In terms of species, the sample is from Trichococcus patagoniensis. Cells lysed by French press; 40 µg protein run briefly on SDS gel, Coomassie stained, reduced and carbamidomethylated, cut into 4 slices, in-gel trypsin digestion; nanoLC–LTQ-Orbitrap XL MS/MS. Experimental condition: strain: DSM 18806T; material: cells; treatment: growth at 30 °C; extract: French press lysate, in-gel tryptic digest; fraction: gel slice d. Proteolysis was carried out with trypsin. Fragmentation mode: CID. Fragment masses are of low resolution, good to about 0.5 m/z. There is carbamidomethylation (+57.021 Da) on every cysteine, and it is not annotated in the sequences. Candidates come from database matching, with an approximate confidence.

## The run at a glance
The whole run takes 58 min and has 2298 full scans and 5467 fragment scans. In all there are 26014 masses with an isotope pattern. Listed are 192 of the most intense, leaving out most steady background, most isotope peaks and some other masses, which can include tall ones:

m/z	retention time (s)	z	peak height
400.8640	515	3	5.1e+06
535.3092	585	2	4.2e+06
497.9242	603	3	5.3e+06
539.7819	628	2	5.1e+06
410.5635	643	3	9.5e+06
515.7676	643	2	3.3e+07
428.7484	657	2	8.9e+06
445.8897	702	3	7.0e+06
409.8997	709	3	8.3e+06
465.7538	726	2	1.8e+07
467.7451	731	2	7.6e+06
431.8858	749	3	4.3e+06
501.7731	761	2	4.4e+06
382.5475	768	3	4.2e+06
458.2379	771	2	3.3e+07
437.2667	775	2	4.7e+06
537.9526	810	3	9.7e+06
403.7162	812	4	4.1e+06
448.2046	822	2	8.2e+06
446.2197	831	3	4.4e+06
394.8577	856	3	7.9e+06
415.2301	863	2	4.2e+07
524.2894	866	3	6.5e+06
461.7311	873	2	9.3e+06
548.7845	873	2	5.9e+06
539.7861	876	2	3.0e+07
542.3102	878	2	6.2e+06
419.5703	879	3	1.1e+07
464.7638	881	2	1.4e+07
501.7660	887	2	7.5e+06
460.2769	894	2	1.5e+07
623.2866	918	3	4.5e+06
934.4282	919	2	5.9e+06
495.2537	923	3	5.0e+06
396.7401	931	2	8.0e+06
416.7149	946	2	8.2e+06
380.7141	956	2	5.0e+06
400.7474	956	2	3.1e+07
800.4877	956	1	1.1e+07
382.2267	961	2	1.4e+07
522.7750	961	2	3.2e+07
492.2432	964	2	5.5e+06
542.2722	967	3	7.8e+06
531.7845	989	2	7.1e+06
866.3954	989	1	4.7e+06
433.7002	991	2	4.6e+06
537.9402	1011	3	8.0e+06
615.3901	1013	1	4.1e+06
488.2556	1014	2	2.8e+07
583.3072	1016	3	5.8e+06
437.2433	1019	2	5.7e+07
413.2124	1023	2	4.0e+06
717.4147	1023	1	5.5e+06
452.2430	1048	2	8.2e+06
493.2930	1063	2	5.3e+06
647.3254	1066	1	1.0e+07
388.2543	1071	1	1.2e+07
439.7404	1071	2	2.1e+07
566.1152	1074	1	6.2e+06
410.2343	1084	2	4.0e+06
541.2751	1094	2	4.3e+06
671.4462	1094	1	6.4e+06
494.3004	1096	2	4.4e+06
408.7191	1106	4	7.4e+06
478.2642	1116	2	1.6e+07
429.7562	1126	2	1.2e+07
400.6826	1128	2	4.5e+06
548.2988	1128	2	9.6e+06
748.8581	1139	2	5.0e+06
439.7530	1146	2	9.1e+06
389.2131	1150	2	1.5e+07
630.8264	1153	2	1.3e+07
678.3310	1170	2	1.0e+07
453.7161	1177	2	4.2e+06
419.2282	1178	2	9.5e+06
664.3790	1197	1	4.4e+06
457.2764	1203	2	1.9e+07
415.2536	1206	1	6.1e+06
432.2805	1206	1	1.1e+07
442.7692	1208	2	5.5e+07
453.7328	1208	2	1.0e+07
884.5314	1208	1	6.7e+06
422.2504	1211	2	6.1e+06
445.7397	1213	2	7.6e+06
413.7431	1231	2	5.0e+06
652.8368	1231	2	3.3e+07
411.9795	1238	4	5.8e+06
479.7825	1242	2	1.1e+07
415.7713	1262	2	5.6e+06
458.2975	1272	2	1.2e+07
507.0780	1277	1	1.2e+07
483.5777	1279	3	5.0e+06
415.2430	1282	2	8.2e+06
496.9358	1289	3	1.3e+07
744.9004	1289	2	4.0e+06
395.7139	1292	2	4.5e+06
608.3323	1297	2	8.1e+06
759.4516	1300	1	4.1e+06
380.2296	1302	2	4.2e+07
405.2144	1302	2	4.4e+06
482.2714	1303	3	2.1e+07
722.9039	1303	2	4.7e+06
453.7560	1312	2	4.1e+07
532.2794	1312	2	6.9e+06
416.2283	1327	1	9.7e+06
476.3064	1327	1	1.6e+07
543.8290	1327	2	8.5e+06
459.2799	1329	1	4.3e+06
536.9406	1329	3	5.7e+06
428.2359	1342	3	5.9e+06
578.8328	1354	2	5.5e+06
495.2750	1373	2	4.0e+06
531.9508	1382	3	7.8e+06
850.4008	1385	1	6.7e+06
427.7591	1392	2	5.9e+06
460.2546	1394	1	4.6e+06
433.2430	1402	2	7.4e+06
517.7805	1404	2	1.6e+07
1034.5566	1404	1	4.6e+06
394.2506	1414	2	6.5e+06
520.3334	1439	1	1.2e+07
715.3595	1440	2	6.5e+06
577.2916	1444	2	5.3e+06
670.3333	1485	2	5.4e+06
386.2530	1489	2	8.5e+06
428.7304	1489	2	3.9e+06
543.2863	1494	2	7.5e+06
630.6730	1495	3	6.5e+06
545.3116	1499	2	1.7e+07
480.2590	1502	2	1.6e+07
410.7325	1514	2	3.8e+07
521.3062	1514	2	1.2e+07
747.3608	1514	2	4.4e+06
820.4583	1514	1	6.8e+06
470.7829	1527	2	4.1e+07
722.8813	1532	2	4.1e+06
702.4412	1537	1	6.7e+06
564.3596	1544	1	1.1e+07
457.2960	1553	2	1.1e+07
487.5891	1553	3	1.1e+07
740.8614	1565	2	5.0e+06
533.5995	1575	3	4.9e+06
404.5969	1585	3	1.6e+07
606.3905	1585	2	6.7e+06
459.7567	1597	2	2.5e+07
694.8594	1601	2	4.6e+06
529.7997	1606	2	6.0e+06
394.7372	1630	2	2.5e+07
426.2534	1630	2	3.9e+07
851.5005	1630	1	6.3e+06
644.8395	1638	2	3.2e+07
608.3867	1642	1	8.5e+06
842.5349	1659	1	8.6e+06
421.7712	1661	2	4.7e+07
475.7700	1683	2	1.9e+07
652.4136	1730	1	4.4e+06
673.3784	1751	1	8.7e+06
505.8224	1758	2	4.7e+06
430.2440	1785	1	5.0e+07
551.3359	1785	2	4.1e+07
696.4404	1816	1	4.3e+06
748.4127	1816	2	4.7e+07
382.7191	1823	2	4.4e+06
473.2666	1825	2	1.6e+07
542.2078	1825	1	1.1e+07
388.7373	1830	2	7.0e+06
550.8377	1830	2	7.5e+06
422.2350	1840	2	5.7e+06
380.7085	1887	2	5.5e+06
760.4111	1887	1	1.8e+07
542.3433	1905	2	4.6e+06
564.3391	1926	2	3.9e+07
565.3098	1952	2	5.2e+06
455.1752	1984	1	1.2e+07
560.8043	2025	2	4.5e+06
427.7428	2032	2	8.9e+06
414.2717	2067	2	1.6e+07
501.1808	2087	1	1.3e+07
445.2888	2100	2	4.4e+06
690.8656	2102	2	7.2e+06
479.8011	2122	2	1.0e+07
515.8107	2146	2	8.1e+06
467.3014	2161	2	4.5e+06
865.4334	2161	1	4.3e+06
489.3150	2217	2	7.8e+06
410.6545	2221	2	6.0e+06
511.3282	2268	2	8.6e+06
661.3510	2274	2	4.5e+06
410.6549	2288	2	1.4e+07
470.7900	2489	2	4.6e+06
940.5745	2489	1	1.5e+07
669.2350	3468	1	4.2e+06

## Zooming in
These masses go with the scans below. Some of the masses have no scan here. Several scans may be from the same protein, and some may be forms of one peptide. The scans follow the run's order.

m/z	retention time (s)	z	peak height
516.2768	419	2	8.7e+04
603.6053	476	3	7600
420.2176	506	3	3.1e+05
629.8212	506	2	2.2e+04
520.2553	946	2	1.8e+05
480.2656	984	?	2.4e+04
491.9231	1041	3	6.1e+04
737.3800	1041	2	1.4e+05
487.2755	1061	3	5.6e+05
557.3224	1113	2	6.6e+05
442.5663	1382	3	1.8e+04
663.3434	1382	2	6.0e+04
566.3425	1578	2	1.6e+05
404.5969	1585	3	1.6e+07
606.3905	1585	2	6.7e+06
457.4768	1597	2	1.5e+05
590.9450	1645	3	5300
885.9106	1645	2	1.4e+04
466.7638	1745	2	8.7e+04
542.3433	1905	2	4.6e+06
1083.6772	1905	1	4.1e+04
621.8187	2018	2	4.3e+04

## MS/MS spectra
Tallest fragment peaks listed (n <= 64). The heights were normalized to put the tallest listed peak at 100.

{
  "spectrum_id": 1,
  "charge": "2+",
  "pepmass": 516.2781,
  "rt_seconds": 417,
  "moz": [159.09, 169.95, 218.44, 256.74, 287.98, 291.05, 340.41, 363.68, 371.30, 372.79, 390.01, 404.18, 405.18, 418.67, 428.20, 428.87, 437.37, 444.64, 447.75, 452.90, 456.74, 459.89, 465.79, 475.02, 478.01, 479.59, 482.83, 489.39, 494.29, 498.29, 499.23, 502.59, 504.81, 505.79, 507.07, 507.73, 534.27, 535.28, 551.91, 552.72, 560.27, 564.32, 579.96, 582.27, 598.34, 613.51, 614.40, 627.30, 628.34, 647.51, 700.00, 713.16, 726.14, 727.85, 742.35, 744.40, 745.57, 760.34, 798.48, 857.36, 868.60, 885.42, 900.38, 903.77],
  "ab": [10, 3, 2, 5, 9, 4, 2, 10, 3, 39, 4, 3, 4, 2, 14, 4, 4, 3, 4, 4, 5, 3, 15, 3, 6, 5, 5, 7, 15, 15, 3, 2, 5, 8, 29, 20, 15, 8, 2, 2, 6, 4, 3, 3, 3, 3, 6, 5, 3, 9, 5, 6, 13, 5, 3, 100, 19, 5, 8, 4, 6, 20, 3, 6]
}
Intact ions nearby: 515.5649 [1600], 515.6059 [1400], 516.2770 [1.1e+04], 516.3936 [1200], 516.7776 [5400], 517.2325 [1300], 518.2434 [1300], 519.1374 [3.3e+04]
Call: TGEPTRVGSK, probability 99%
Peak identities:
| m/z | ion |
|---|---|
| 744.40 | y7 |
| 372.79 | y7++ |
| 507.07 | precursor-H2O++ |
| 885.42 | b9 |
| 745.57 | y7 isotope |
| 465.79 | y9++ |
| 428.20 | y8-H2O++ |
| 159.09 | b2 |
| 363.68 | y7-H2O++ |
| 287.98 | b3 |
| 647.51 | y6 |
| 798.48 | b8 |
| 291.05 | y3 |

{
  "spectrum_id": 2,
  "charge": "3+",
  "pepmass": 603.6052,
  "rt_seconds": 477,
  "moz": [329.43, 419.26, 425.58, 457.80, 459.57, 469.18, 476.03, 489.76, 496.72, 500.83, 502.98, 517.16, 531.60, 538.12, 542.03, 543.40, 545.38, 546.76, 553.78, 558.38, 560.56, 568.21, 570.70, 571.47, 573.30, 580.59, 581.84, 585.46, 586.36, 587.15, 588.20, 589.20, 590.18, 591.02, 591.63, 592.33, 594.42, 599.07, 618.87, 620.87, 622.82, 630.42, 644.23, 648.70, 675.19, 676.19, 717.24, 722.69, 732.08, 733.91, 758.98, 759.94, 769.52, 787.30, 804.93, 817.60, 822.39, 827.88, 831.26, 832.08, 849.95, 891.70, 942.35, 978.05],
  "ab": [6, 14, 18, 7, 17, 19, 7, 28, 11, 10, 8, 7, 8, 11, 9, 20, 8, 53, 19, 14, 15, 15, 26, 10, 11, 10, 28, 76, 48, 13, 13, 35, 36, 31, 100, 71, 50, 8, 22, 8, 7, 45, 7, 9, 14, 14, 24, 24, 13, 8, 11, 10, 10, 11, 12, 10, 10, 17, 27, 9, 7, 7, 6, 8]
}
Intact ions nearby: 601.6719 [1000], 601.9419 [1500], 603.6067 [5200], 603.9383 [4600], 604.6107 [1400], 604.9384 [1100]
Call: KAEMQDM(ox)QNSGNGQVR, probability 95%
Peak identities:
| m/z | ion |
|---|---|
| 546.76 | b9++ |
| 630.42 | y6 |
| 590.18 | b10++ |
| 489.76 | b8++ |
| 831.26 | y8 |
| 717.24 | y7 |
| 618.87 | b11++ |
| 553.78 | y10++ |
| 573.30 | y5 |
| 832.08 | y8 isotope |
| 942.35 | y9-NH3 |

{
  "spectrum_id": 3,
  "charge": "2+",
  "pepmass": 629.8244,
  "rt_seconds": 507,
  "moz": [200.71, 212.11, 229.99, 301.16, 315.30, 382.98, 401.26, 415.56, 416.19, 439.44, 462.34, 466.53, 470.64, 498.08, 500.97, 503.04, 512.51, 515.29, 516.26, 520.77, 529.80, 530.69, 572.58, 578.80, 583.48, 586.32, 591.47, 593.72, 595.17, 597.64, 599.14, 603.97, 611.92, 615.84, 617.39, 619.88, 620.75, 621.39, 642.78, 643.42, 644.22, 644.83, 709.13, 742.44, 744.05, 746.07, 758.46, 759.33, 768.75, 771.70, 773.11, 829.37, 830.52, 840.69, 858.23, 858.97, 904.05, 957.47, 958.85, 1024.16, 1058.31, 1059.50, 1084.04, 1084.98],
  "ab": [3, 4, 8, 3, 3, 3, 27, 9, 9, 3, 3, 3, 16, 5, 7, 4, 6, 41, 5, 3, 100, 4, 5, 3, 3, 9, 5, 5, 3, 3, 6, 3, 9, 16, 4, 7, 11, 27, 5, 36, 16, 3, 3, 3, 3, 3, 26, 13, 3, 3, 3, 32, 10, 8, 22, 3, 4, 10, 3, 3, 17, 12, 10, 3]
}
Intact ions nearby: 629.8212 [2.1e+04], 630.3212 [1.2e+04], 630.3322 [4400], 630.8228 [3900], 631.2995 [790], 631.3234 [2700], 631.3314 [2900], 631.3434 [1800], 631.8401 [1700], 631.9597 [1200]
Call: SITQADKNPER, probability 99%
Peak identities:
| m/z | ion |
|---|---|
| 529.80 | y9++ |
| 515.29 | y4 |
| 643.42 | y5 |
| 829.37 | y7 |
| 401.26 | y3 |
| 758.46 | y6 |
| 858.23 | b8 |
| 1058.31 | y9 |
| 759.33 | y6 isotope |
| 1059.50 | y9 isotope |
| 620.75 | precursor-H2O++ |
| 830.52 | y7 isotope |
| 957.47 | y8 |
| 586.32 | y10++ |
| 415.56 | y7++ |
| 599.14 | b6-NH3 |
| 516.26 | y4 isotope |

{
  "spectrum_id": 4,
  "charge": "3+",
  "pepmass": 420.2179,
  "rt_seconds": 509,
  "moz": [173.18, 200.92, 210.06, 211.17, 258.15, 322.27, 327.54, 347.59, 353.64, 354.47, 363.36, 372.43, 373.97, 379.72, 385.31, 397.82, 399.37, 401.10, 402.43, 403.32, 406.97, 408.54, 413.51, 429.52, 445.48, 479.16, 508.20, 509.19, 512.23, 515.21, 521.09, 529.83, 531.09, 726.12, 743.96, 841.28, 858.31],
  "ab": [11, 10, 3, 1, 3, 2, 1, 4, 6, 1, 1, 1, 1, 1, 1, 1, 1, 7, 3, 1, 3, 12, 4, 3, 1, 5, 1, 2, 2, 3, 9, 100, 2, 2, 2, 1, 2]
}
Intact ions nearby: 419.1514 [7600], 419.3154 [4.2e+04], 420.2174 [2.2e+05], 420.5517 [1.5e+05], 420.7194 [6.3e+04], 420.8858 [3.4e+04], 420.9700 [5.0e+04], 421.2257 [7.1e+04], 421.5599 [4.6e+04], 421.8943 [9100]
The same neutral mass as scan 3, at another charge and at about the same time. Recurring here: that scan's y3, y4 and y9++.
Call: SITQADKNPER, probability 99%
Peak identities:
| m/z | ion |
|---|---|
| 529.83 | y9++ |
| 173.18 | a2 |
| 200.92 | b2 or y3++ |
| 521.09 | y9-H2O++ or y9-NH3++ |
| 401.10 | y3 |
| 353.64 | y9+++ |
| 479.16 | y8++ |
| 429.52 | b8++ |
| 515.21 | y4 |
| 258.15 | y4++ |
| 322.27 | y5++ |

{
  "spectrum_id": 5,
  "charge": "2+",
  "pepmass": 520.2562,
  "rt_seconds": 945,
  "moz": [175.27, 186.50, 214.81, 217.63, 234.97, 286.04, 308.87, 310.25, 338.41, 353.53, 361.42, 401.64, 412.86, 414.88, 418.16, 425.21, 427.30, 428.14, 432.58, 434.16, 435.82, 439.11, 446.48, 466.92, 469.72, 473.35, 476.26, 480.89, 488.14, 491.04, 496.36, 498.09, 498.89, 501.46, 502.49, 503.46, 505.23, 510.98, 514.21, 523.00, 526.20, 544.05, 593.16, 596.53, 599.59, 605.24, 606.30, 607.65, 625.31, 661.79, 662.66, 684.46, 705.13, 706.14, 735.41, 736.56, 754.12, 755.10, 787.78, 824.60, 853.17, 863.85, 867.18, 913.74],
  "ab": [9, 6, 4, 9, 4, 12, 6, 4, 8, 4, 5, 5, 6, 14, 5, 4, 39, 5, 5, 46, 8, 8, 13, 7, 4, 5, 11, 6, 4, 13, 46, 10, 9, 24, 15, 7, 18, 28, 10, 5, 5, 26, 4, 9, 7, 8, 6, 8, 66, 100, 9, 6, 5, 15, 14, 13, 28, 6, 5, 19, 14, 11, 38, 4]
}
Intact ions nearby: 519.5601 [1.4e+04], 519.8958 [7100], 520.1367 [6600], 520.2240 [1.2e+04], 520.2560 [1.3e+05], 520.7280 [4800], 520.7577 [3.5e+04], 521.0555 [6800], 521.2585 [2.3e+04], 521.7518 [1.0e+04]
Call: TALEEGTYR, probability 99%
Peak identities:
| m/z | ion |
|---|---|
| 625.31 | y5 |
| 496.36 | y4 |
| 434.16 | y7++ |
| 867.18 | y7 |
| 510.98 | precursor-H2O++ |
| 754.12 | y6 |
| 544.05 | b5 |
| 414.88 | b4 |
| 286.04 | b3 |
| 439.11 | y3 |
| 755.10 | y6 isotope |
| 526.20 | b5-H2O |
| 469.72 | y8++ |

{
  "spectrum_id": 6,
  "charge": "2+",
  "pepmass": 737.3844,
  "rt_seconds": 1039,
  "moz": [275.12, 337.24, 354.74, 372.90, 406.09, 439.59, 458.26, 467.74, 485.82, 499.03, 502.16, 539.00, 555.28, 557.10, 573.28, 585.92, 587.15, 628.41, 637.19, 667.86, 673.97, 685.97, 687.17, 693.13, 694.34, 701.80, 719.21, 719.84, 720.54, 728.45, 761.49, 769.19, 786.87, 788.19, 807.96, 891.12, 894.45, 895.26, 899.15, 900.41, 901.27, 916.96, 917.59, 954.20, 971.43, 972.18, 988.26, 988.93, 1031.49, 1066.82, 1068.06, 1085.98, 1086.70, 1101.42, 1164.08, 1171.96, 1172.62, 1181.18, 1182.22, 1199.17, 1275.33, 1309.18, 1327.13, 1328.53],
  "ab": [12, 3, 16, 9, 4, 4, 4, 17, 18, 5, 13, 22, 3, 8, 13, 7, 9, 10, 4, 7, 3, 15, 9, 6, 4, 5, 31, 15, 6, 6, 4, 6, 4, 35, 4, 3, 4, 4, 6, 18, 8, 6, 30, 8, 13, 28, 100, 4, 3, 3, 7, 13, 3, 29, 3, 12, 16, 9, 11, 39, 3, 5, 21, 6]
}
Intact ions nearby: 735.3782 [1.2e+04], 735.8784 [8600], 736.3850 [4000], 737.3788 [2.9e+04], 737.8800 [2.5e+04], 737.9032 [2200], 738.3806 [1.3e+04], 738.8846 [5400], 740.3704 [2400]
Call: EATAIAETNANIQK, probability 99%
Peak identities:
| m/z | ion |
|---|---|
| 988.26 | y9 |
| 1199.17 | b12 |
| 788.19 | y7 |
| 1101.42 | y10 |
| 972.18 | b10 |
| 539.00 | b6-H2O |
| 485.82 | b5 or y9-H2O++ |
| 1172.62 | y11 |
| 685.97 | b7 |
| 971.43 | y9-NH3 |
| 502.16 | y4 |
| 573.28 | y5 |
| 275.12 | y2 |
| 587.15 | y11++ |
| 372.90 | b4 |
| 557.10 | b6 |
| 954.20 | b10-H2O |
| 769.19 | b8-H2O |
| 899.15 | y8-H2O |
| 637.19 | y12++ |
| 458.26 | a5 |
| 555.28 | y5-H2O |

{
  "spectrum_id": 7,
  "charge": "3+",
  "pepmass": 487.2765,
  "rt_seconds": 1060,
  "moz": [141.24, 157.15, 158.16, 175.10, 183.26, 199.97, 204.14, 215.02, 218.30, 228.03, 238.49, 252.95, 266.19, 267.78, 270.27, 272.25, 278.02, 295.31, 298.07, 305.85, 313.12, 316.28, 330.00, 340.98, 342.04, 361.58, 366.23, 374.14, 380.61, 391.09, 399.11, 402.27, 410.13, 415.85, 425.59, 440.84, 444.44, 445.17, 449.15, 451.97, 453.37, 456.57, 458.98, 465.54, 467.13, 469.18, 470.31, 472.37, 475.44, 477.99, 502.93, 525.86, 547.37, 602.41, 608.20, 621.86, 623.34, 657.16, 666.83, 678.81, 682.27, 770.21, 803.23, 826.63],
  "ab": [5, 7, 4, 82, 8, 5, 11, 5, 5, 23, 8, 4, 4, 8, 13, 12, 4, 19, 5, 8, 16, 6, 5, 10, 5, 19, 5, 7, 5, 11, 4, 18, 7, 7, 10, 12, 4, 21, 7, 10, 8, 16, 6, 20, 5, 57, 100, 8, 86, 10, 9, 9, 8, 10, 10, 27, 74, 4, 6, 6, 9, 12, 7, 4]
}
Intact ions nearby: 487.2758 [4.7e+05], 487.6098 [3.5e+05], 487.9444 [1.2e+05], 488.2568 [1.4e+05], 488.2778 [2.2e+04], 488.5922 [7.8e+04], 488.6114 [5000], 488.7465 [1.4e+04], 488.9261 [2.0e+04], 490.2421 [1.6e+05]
Call: LTSGQGIGDKSVIGK, probability 98%
Peak identities:
| m/z | ion |
|---|---|
| 470.31 | b10-H2O++ or b5-NH3 |
| 623.34 | y13++ |
| 469.18 | b5-H2O |
| 402.27 | y8++ |
| 204.14 | y2 |
| 458.98 | y9++ |
| 215.02 | b2 |

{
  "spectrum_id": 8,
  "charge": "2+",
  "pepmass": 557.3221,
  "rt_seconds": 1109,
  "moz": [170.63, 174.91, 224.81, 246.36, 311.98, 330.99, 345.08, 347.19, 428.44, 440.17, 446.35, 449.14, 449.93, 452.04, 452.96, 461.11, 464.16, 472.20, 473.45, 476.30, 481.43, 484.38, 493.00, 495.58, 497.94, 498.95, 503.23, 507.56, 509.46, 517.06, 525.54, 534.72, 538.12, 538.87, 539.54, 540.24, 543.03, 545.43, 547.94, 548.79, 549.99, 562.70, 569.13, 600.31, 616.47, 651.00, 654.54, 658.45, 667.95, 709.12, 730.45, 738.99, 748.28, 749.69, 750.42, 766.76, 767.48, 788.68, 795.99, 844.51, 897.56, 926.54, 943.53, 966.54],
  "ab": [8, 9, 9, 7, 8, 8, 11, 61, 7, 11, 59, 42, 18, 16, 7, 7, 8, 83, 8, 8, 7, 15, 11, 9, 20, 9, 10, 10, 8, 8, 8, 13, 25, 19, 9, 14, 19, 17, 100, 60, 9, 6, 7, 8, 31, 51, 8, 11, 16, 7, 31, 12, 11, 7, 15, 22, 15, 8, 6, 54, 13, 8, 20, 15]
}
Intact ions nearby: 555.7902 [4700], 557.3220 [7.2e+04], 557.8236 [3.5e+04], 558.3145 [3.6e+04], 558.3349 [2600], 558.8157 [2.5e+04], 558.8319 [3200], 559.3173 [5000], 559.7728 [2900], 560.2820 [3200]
Call: VAVNNGIVTAR, probability 99%
Peak identities:
| m/z | ion |
|---|---|
| 547.94 | precursor-H2O++ |
| 472.20 | y9++ |
| 347.19 | y3 |
| 446.35 | y4 |
| 844.51 | y8 |
| 616.47 | y6 |
| 730.45 | y7 |
| 943.53 | y9 |
| 767.48 | b8 |
| 750.42 | b8-NH3 |
| 926.54 | y9-NH3 |
| 246.36 | y2 |

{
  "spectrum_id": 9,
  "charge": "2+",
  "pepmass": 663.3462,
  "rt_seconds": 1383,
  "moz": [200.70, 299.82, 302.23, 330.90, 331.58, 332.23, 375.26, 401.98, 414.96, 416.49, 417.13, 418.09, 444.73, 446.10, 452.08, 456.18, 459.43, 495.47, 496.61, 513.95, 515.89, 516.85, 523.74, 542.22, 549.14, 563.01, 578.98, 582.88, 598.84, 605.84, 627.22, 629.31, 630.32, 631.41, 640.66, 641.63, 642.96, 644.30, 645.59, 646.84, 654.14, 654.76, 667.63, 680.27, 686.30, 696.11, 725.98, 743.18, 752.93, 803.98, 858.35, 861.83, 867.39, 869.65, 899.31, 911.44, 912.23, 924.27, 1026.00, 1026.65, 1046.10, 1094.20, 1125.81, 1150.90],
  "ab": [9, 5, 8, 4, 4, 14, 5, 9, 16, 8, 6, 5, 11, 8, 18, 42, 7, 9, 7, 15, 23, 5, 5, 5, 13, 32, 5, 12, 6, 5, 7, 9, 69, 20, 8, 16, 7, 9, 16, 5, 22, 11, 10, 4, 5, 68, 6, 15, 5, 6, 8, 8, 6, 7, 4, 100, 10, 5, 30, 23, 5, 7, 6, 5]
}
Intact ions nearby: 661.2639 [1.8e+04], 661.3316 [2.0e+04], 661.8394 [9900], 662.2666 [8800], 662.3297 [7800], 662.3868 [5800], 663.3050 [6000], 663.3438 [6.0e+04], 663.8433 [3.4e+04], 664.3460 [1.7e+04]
Call: AEVDPALGNGGLGR, probability 99%
Peak identities:
| m/z | ion |
|---|---|
| 911.44 | y10 |
| 630.32 | y7 |
| 696.11 | b7 |
| 456.18 | y10++ |
| 563.01 | y12++ |
| 654.14 | precursor-H2O++ |
| 631.41 | y7 isotope |
| 414.96 | b4 |
| 743.18 | y8 |
| 513.95 | y11++ |
| 582.88 | b6 |
| 401.98 | y4 |
| 200.70 | b2 |
| 1094.20 | b12 |
| 867.39 | b9 |
| 924.27 | b10 |
| 299.82 | b3 |

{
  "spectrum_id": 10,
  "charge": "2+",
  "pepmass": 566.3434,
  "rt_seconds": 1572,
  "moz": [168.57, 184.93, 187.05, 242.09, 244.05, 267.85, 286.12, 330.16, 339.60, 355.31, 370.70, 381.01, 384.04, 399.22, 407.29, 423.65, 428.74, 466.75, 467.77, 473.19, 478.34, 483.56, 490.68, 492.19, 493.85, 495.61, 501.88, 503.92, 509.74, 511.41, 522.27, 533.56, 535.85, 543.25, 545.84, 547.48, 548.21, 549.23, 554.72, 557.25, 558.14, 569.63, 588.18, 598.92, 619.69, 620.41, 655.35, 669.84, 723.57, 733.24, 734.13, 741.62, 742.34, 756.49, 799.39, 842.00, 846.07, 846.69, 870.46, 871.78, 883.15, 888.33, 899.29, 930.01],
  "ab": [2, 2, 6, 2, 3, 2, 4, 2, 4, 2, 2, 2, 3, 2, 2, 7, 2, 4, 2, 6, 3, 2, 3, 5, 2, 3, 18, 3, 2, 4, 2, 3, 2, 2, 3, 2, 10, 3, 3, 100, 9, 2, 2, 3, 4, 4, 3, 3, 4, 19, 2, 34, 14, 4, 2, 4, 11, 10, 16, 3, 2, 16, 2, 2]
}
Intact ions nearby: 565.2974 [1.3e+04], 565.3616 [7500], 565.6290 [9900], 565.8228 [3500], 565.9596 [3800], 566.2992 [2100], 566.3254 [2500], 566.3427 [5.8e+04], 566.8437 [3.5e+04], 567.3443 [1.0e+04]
Call: EGVILKTFPK, probability 99%
Peak identities:
| m/z | ion |
|---|---|
| 557.25 | precursor-H2O++ |
| 741.62 | b7 |
| 733.24 | y6 |
| 501.88 | y9++ |
| 870.46 | b8-H2O |
| 888.33 | b8 |
| 846.69 | y7 |
| 187.05 | b2 |
| 492.19 | y4 |
| 620.41 | y5 |
| 286.12 | b3 |
| 244.05 | y2 |
| 734.13 | y6 isotope |
| 399.22 | b4 |

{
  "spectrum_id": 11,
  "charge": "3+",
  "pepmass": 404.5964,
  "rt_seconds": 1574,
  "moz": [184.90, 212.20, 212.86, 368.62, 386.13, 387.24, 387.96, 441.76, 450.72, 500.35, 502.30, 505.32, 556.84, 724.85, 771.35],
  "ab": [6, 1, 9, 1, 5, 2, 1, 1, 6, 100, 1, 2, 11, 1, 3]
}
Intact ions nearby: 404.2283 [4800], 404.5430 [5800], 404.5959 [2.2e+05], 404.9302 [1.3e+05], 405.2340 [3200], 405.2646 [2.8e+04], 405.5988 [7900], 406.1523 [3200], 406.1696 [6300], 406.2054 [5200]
Call: VIVEGINIVKK, probability 90%
Peak identities:
| m/z | ion |
|---|---|
| 500.35 | y9++ |
| 556.84 | y10++ |
| 212.86 | b2 |
| 184.90 | a2 |
| 450.72 | y8++ |
| 386.13 | y7++ |
| 771.35 | y7 |

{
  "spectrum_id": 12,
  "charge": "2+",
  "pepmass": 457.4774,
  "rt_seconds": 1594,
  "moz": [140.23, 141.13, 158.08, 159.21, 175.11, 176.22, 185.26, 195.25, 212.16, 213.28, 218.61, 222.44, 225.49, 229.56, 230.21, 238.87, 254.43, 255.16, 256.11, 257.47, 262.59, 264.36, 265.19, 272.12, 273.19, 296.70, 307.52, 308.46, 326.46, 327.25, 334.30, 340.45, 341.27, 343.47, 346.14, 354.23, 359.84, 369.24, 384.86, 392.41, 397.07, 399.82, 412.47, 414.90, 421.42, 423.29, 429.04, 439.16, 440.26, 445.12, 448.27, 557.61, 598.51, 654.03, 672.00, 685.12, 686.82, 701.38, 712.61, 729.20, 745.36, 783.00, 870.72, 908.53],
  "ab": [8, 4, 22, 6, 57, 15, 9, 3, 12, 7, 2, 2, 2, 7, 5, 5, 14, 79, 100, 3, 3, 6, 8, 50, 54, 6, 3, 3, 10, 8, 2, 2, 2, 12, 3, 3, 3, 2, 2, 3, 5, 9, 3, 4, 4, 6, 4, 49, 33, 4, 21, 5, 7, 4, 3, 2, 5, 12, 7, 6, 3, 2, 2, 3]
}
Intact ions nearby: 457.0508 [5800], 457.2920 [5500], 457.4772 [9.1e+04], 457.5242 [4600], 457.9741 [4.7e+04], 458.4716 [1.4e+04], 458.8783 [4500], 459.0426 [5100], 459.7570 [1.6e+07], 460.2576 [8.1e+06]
Call: none found

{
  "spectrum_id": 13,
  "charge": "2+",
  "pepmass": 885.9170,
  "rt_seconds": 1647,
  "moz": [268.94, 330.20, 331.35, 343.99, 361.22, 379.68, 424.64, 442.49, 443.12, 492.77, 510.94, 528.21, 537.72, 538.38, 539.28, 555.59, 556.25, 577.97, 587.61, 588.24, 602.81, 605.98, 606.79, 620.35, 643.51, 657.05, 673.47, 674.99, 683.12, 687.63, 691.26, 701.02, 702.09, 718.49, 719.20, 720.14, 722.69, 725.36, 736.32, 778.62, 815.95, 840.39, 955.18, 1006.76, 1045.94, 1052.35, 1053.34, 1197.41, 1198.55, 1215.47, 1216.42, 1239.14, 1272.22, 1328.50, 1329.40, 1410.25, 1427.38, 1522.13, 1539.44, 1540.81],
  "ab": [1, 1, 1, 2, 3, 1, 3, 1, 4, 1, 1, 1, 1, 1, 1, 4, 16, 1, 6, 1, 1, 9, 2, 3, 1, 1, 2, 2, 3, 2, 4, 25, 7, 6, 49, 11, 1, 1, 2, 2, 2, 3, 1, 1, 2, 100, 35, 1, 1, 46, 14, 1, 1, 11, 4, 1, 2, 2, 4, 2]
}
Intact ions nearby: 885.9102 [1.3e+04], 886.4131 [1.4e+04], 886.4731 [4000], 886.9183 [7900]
Call: ITEVLYPDDSNYEGR, probability 99%
Peak identities:
| m/z | ion |
|---|---|
| 1052.35 | y9 |
| 719.20 | b6 |
| 1215.47 | y10 |
| 1053.34 | y9 isotope |
| 701.02 | b6-H2O |
| 556.25 | b5 |
| 1216.42 | y10 isotope |
| 1328.50 | y11 |
| 720.14 | b6 isotope |
| 702.09 | b6-H2O isotope |
| 443.12 | b4 |
| 1329.40 | y11 isotope |
| 691.26 | a6 |
| 620.35 | y5-H2O |
| 361.22 | y3 |
| 840.39 | y7 |
| 778.62 | y13++ |

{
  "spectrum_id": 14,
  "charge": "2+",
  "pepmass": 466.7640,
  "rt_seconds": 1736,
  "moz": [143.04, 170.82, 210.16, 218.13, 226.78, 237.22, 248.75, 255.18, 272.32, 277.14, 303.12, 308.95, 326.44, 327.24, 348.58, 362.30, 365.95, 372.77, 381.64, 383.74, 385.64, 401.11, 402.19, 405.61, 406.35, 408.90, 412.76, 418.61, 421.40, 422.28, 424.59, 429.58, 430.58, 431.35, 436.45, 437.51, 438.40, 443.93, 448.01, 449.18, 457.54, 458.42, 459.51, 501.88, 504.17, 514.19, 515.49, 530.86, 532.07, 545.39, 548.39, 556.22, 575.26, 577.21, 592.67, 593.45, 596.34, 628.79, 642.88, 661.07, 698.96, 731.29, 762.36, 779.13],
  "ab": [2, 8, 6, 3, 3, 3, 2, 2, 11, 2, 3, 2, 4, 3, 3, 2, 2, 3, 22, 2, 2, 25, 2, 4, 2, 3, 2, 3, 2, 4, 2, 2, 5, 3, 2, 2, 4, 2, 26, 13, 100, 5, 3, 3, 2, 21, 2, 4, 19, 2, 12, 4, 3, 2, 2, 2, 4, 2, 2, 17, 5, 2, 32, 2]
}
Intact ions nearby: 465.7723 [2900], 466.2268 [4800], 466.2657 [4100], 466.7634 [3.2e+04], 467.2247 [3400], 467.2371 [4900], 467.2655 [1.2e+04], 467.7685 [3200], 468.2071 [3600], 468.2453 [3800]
Call: AVTFLEPR, probability 99%
Peak identities:
| m/z | ion |
|---|---|
| 457.54 | precursor-H2O++ |
| 762.36 | y6 |
| 401.11 | y3 |
| 381.64 | y6++ |
| 514.19 | y4 |
| 532.07 | b5 |
| 661.07 | b6 or y5 |
| 272.32 | y2 or b3 |
| 143.04 | a2 |
| 402.19 | y3 isotope |

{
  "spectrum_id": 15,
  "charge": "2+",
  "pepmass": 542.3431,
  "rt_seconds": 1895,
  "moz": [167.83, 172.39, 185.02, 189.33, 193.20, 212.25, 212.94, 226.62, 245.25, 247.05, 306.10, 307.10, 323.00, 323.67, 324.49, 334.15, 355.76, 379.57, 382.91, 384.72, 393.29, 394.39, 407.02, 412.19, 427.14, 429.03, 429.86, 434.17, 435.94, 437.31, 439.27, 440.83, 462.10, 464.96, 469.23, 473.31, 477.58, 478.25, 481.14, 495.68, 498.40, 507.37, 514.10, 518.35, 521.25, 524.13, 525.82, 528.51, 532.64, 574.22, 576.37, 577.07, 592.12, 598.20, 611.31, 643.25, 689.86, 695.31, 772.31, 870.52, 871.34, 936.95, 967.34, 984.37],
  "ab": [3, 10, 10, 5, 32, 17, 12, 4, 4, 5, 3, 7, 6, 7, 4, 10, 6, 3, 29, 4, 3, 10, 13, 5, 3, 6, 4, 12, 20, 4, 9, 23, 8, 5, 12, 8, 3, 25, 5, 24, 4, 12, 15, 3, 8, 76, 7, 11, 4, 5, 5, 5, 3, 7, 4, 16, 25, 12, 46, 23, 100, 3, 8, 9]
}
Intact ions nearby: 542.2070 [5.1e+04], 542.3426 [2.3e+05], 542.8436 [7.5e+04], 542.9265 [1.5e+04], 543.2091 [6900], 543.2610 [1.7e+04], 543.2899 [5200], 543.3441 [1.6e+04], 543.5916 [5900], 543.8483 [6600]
Call: VIVEGINIVK, probability 99%
Peak identities:
| m/z | ion |
|---|---|
| 871.34 | y8 |
| 772.31 | y7 |
| 643.25 | y6 |
| 212.94 | b2 |
| 185.02 | a2 |
| 984.37 | y9 |
| 967.34 | y9-NH3 |
| 611.31 | b6 |

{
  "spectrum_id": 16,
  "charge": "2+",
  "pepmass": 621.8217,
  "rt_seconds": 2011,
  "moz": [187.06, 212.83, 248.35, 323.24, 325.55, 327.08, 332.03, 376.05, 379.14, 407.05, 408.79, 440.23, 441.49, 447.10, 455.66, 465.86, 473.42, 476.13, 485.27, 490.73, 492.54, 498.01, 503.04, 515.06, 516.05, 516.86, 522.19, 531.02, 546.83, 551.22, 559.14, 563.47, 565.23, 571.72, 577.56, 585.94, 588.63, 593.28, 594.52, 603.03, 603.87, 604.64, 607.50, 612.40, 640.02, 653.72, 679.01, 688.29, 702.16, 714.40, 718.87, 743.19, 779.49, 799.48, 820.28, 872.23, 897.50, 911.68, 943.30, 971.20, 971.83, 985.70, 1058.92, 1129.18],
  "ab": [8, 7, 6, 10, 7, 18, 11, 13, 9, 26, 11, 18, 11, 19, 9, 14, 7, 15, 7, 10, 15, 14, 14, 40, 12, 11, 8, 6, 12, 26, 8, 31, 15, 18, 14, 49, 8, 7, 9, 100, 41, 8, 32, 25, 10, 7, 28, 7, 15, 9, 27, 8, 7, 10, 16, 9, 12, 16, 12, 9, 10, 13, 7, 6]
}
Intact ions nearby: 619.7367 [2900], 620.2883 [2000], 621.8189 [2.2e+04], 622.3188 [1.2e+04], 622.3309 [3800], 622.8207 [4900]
Call: unassigned

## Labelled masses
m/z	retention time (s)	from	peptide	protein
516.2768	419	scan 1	TGEPTRVGSK	rplX
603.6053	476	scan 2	KAEMQDM(ox)QNSGNGQVR	bipA
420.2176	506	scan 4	SITQADKNPER	Uncharacterized protein YpmB (A0A2T5ILM2)
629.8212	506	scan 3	SITQADKNPER	Uncharacterized protein YpmB (A0A2T5ILM2)
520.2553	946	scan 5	TALEEGTYR	cas9
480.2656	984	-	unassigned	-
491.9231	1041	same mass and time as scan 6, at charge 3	EATAIAETNANIQK	Uncharacterized protein YpmB (A0A2T5ILM2)
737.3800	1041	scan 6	EATAIAETNANIQK	Uncharacterized protein YpmB (A0A2T5ILM2)
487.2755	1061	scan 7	LTSGQGIGDKSVIGK	Pyruvate kinase (A0A2T5ILI6)
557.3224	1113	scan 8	VAVNNGIVTAR	cas9
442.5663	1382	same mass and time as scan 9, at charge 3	AEVDPALGNGGLGR	Alpha-1,4 glucan phosphorylase (A0A2T5IN29)
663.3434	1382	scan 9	AEVDPALGNGGLGR	Alpha-1,4 glucan phosphorylase (A0A2T5IN29)
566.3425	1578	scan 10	EGVILKTFPK	rplX
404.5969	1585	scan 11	VIVEGINIVKK	rplX
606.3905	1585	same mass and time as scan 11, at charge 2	VIVEGINIVKK	rplX
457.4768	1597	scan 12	unassigned	-
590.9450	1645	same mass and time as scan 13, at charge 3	ITEVLYPDDSNYEGR	Alpha-1,4 glucan phosphorylase (A0A2T5IN29)
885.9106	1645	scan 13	ITEVLYPDDSNYEGR	Alpha-1,4 glucan phosphorylase (A0A2T5IN29)
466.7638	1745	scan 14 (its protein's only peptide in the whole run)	AVTFLEPR	UPF0173 metal-dependent hydrolase C8U37_1333 (A0A2T5I803) (rests on one peptide)
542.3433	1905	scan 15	VIVEGINIVK	rplX
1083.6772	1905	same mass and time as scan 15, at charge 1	VIVEGINIVK	rplX
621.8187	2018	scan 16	unassigned	-

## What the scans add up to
- Scans 1, 10, 11 and 15: 4 peptides of Large ribosomal subunit protein uL24 (rplX, A0A2T5IP82). These scans cover residues 20-29, 33-43 and 75-84 of its 102 residues.
- Scans 3, 4 and 6: 2 peptides of Uncharacterized protein YpmB (C8U37_10781, A0A2T5ILM2). These scans cover residues 37-50 and 103-113 of its 158 residues.
- Scans 5 and 8: 2 peptides of CRISPR-associated endonuclease Cas9 (cas9, A0A2T5IHJ9). These scans cover residues 157-165 and 696-706 of its 1107 residues.
- Scans 9 and 13: 2 peptides of Alpha-1,4 glucan phosphorylase (C8U37_105122, A0A2T5IN29). These scans cover residues 106-119 and 255-269 of its 799 residues.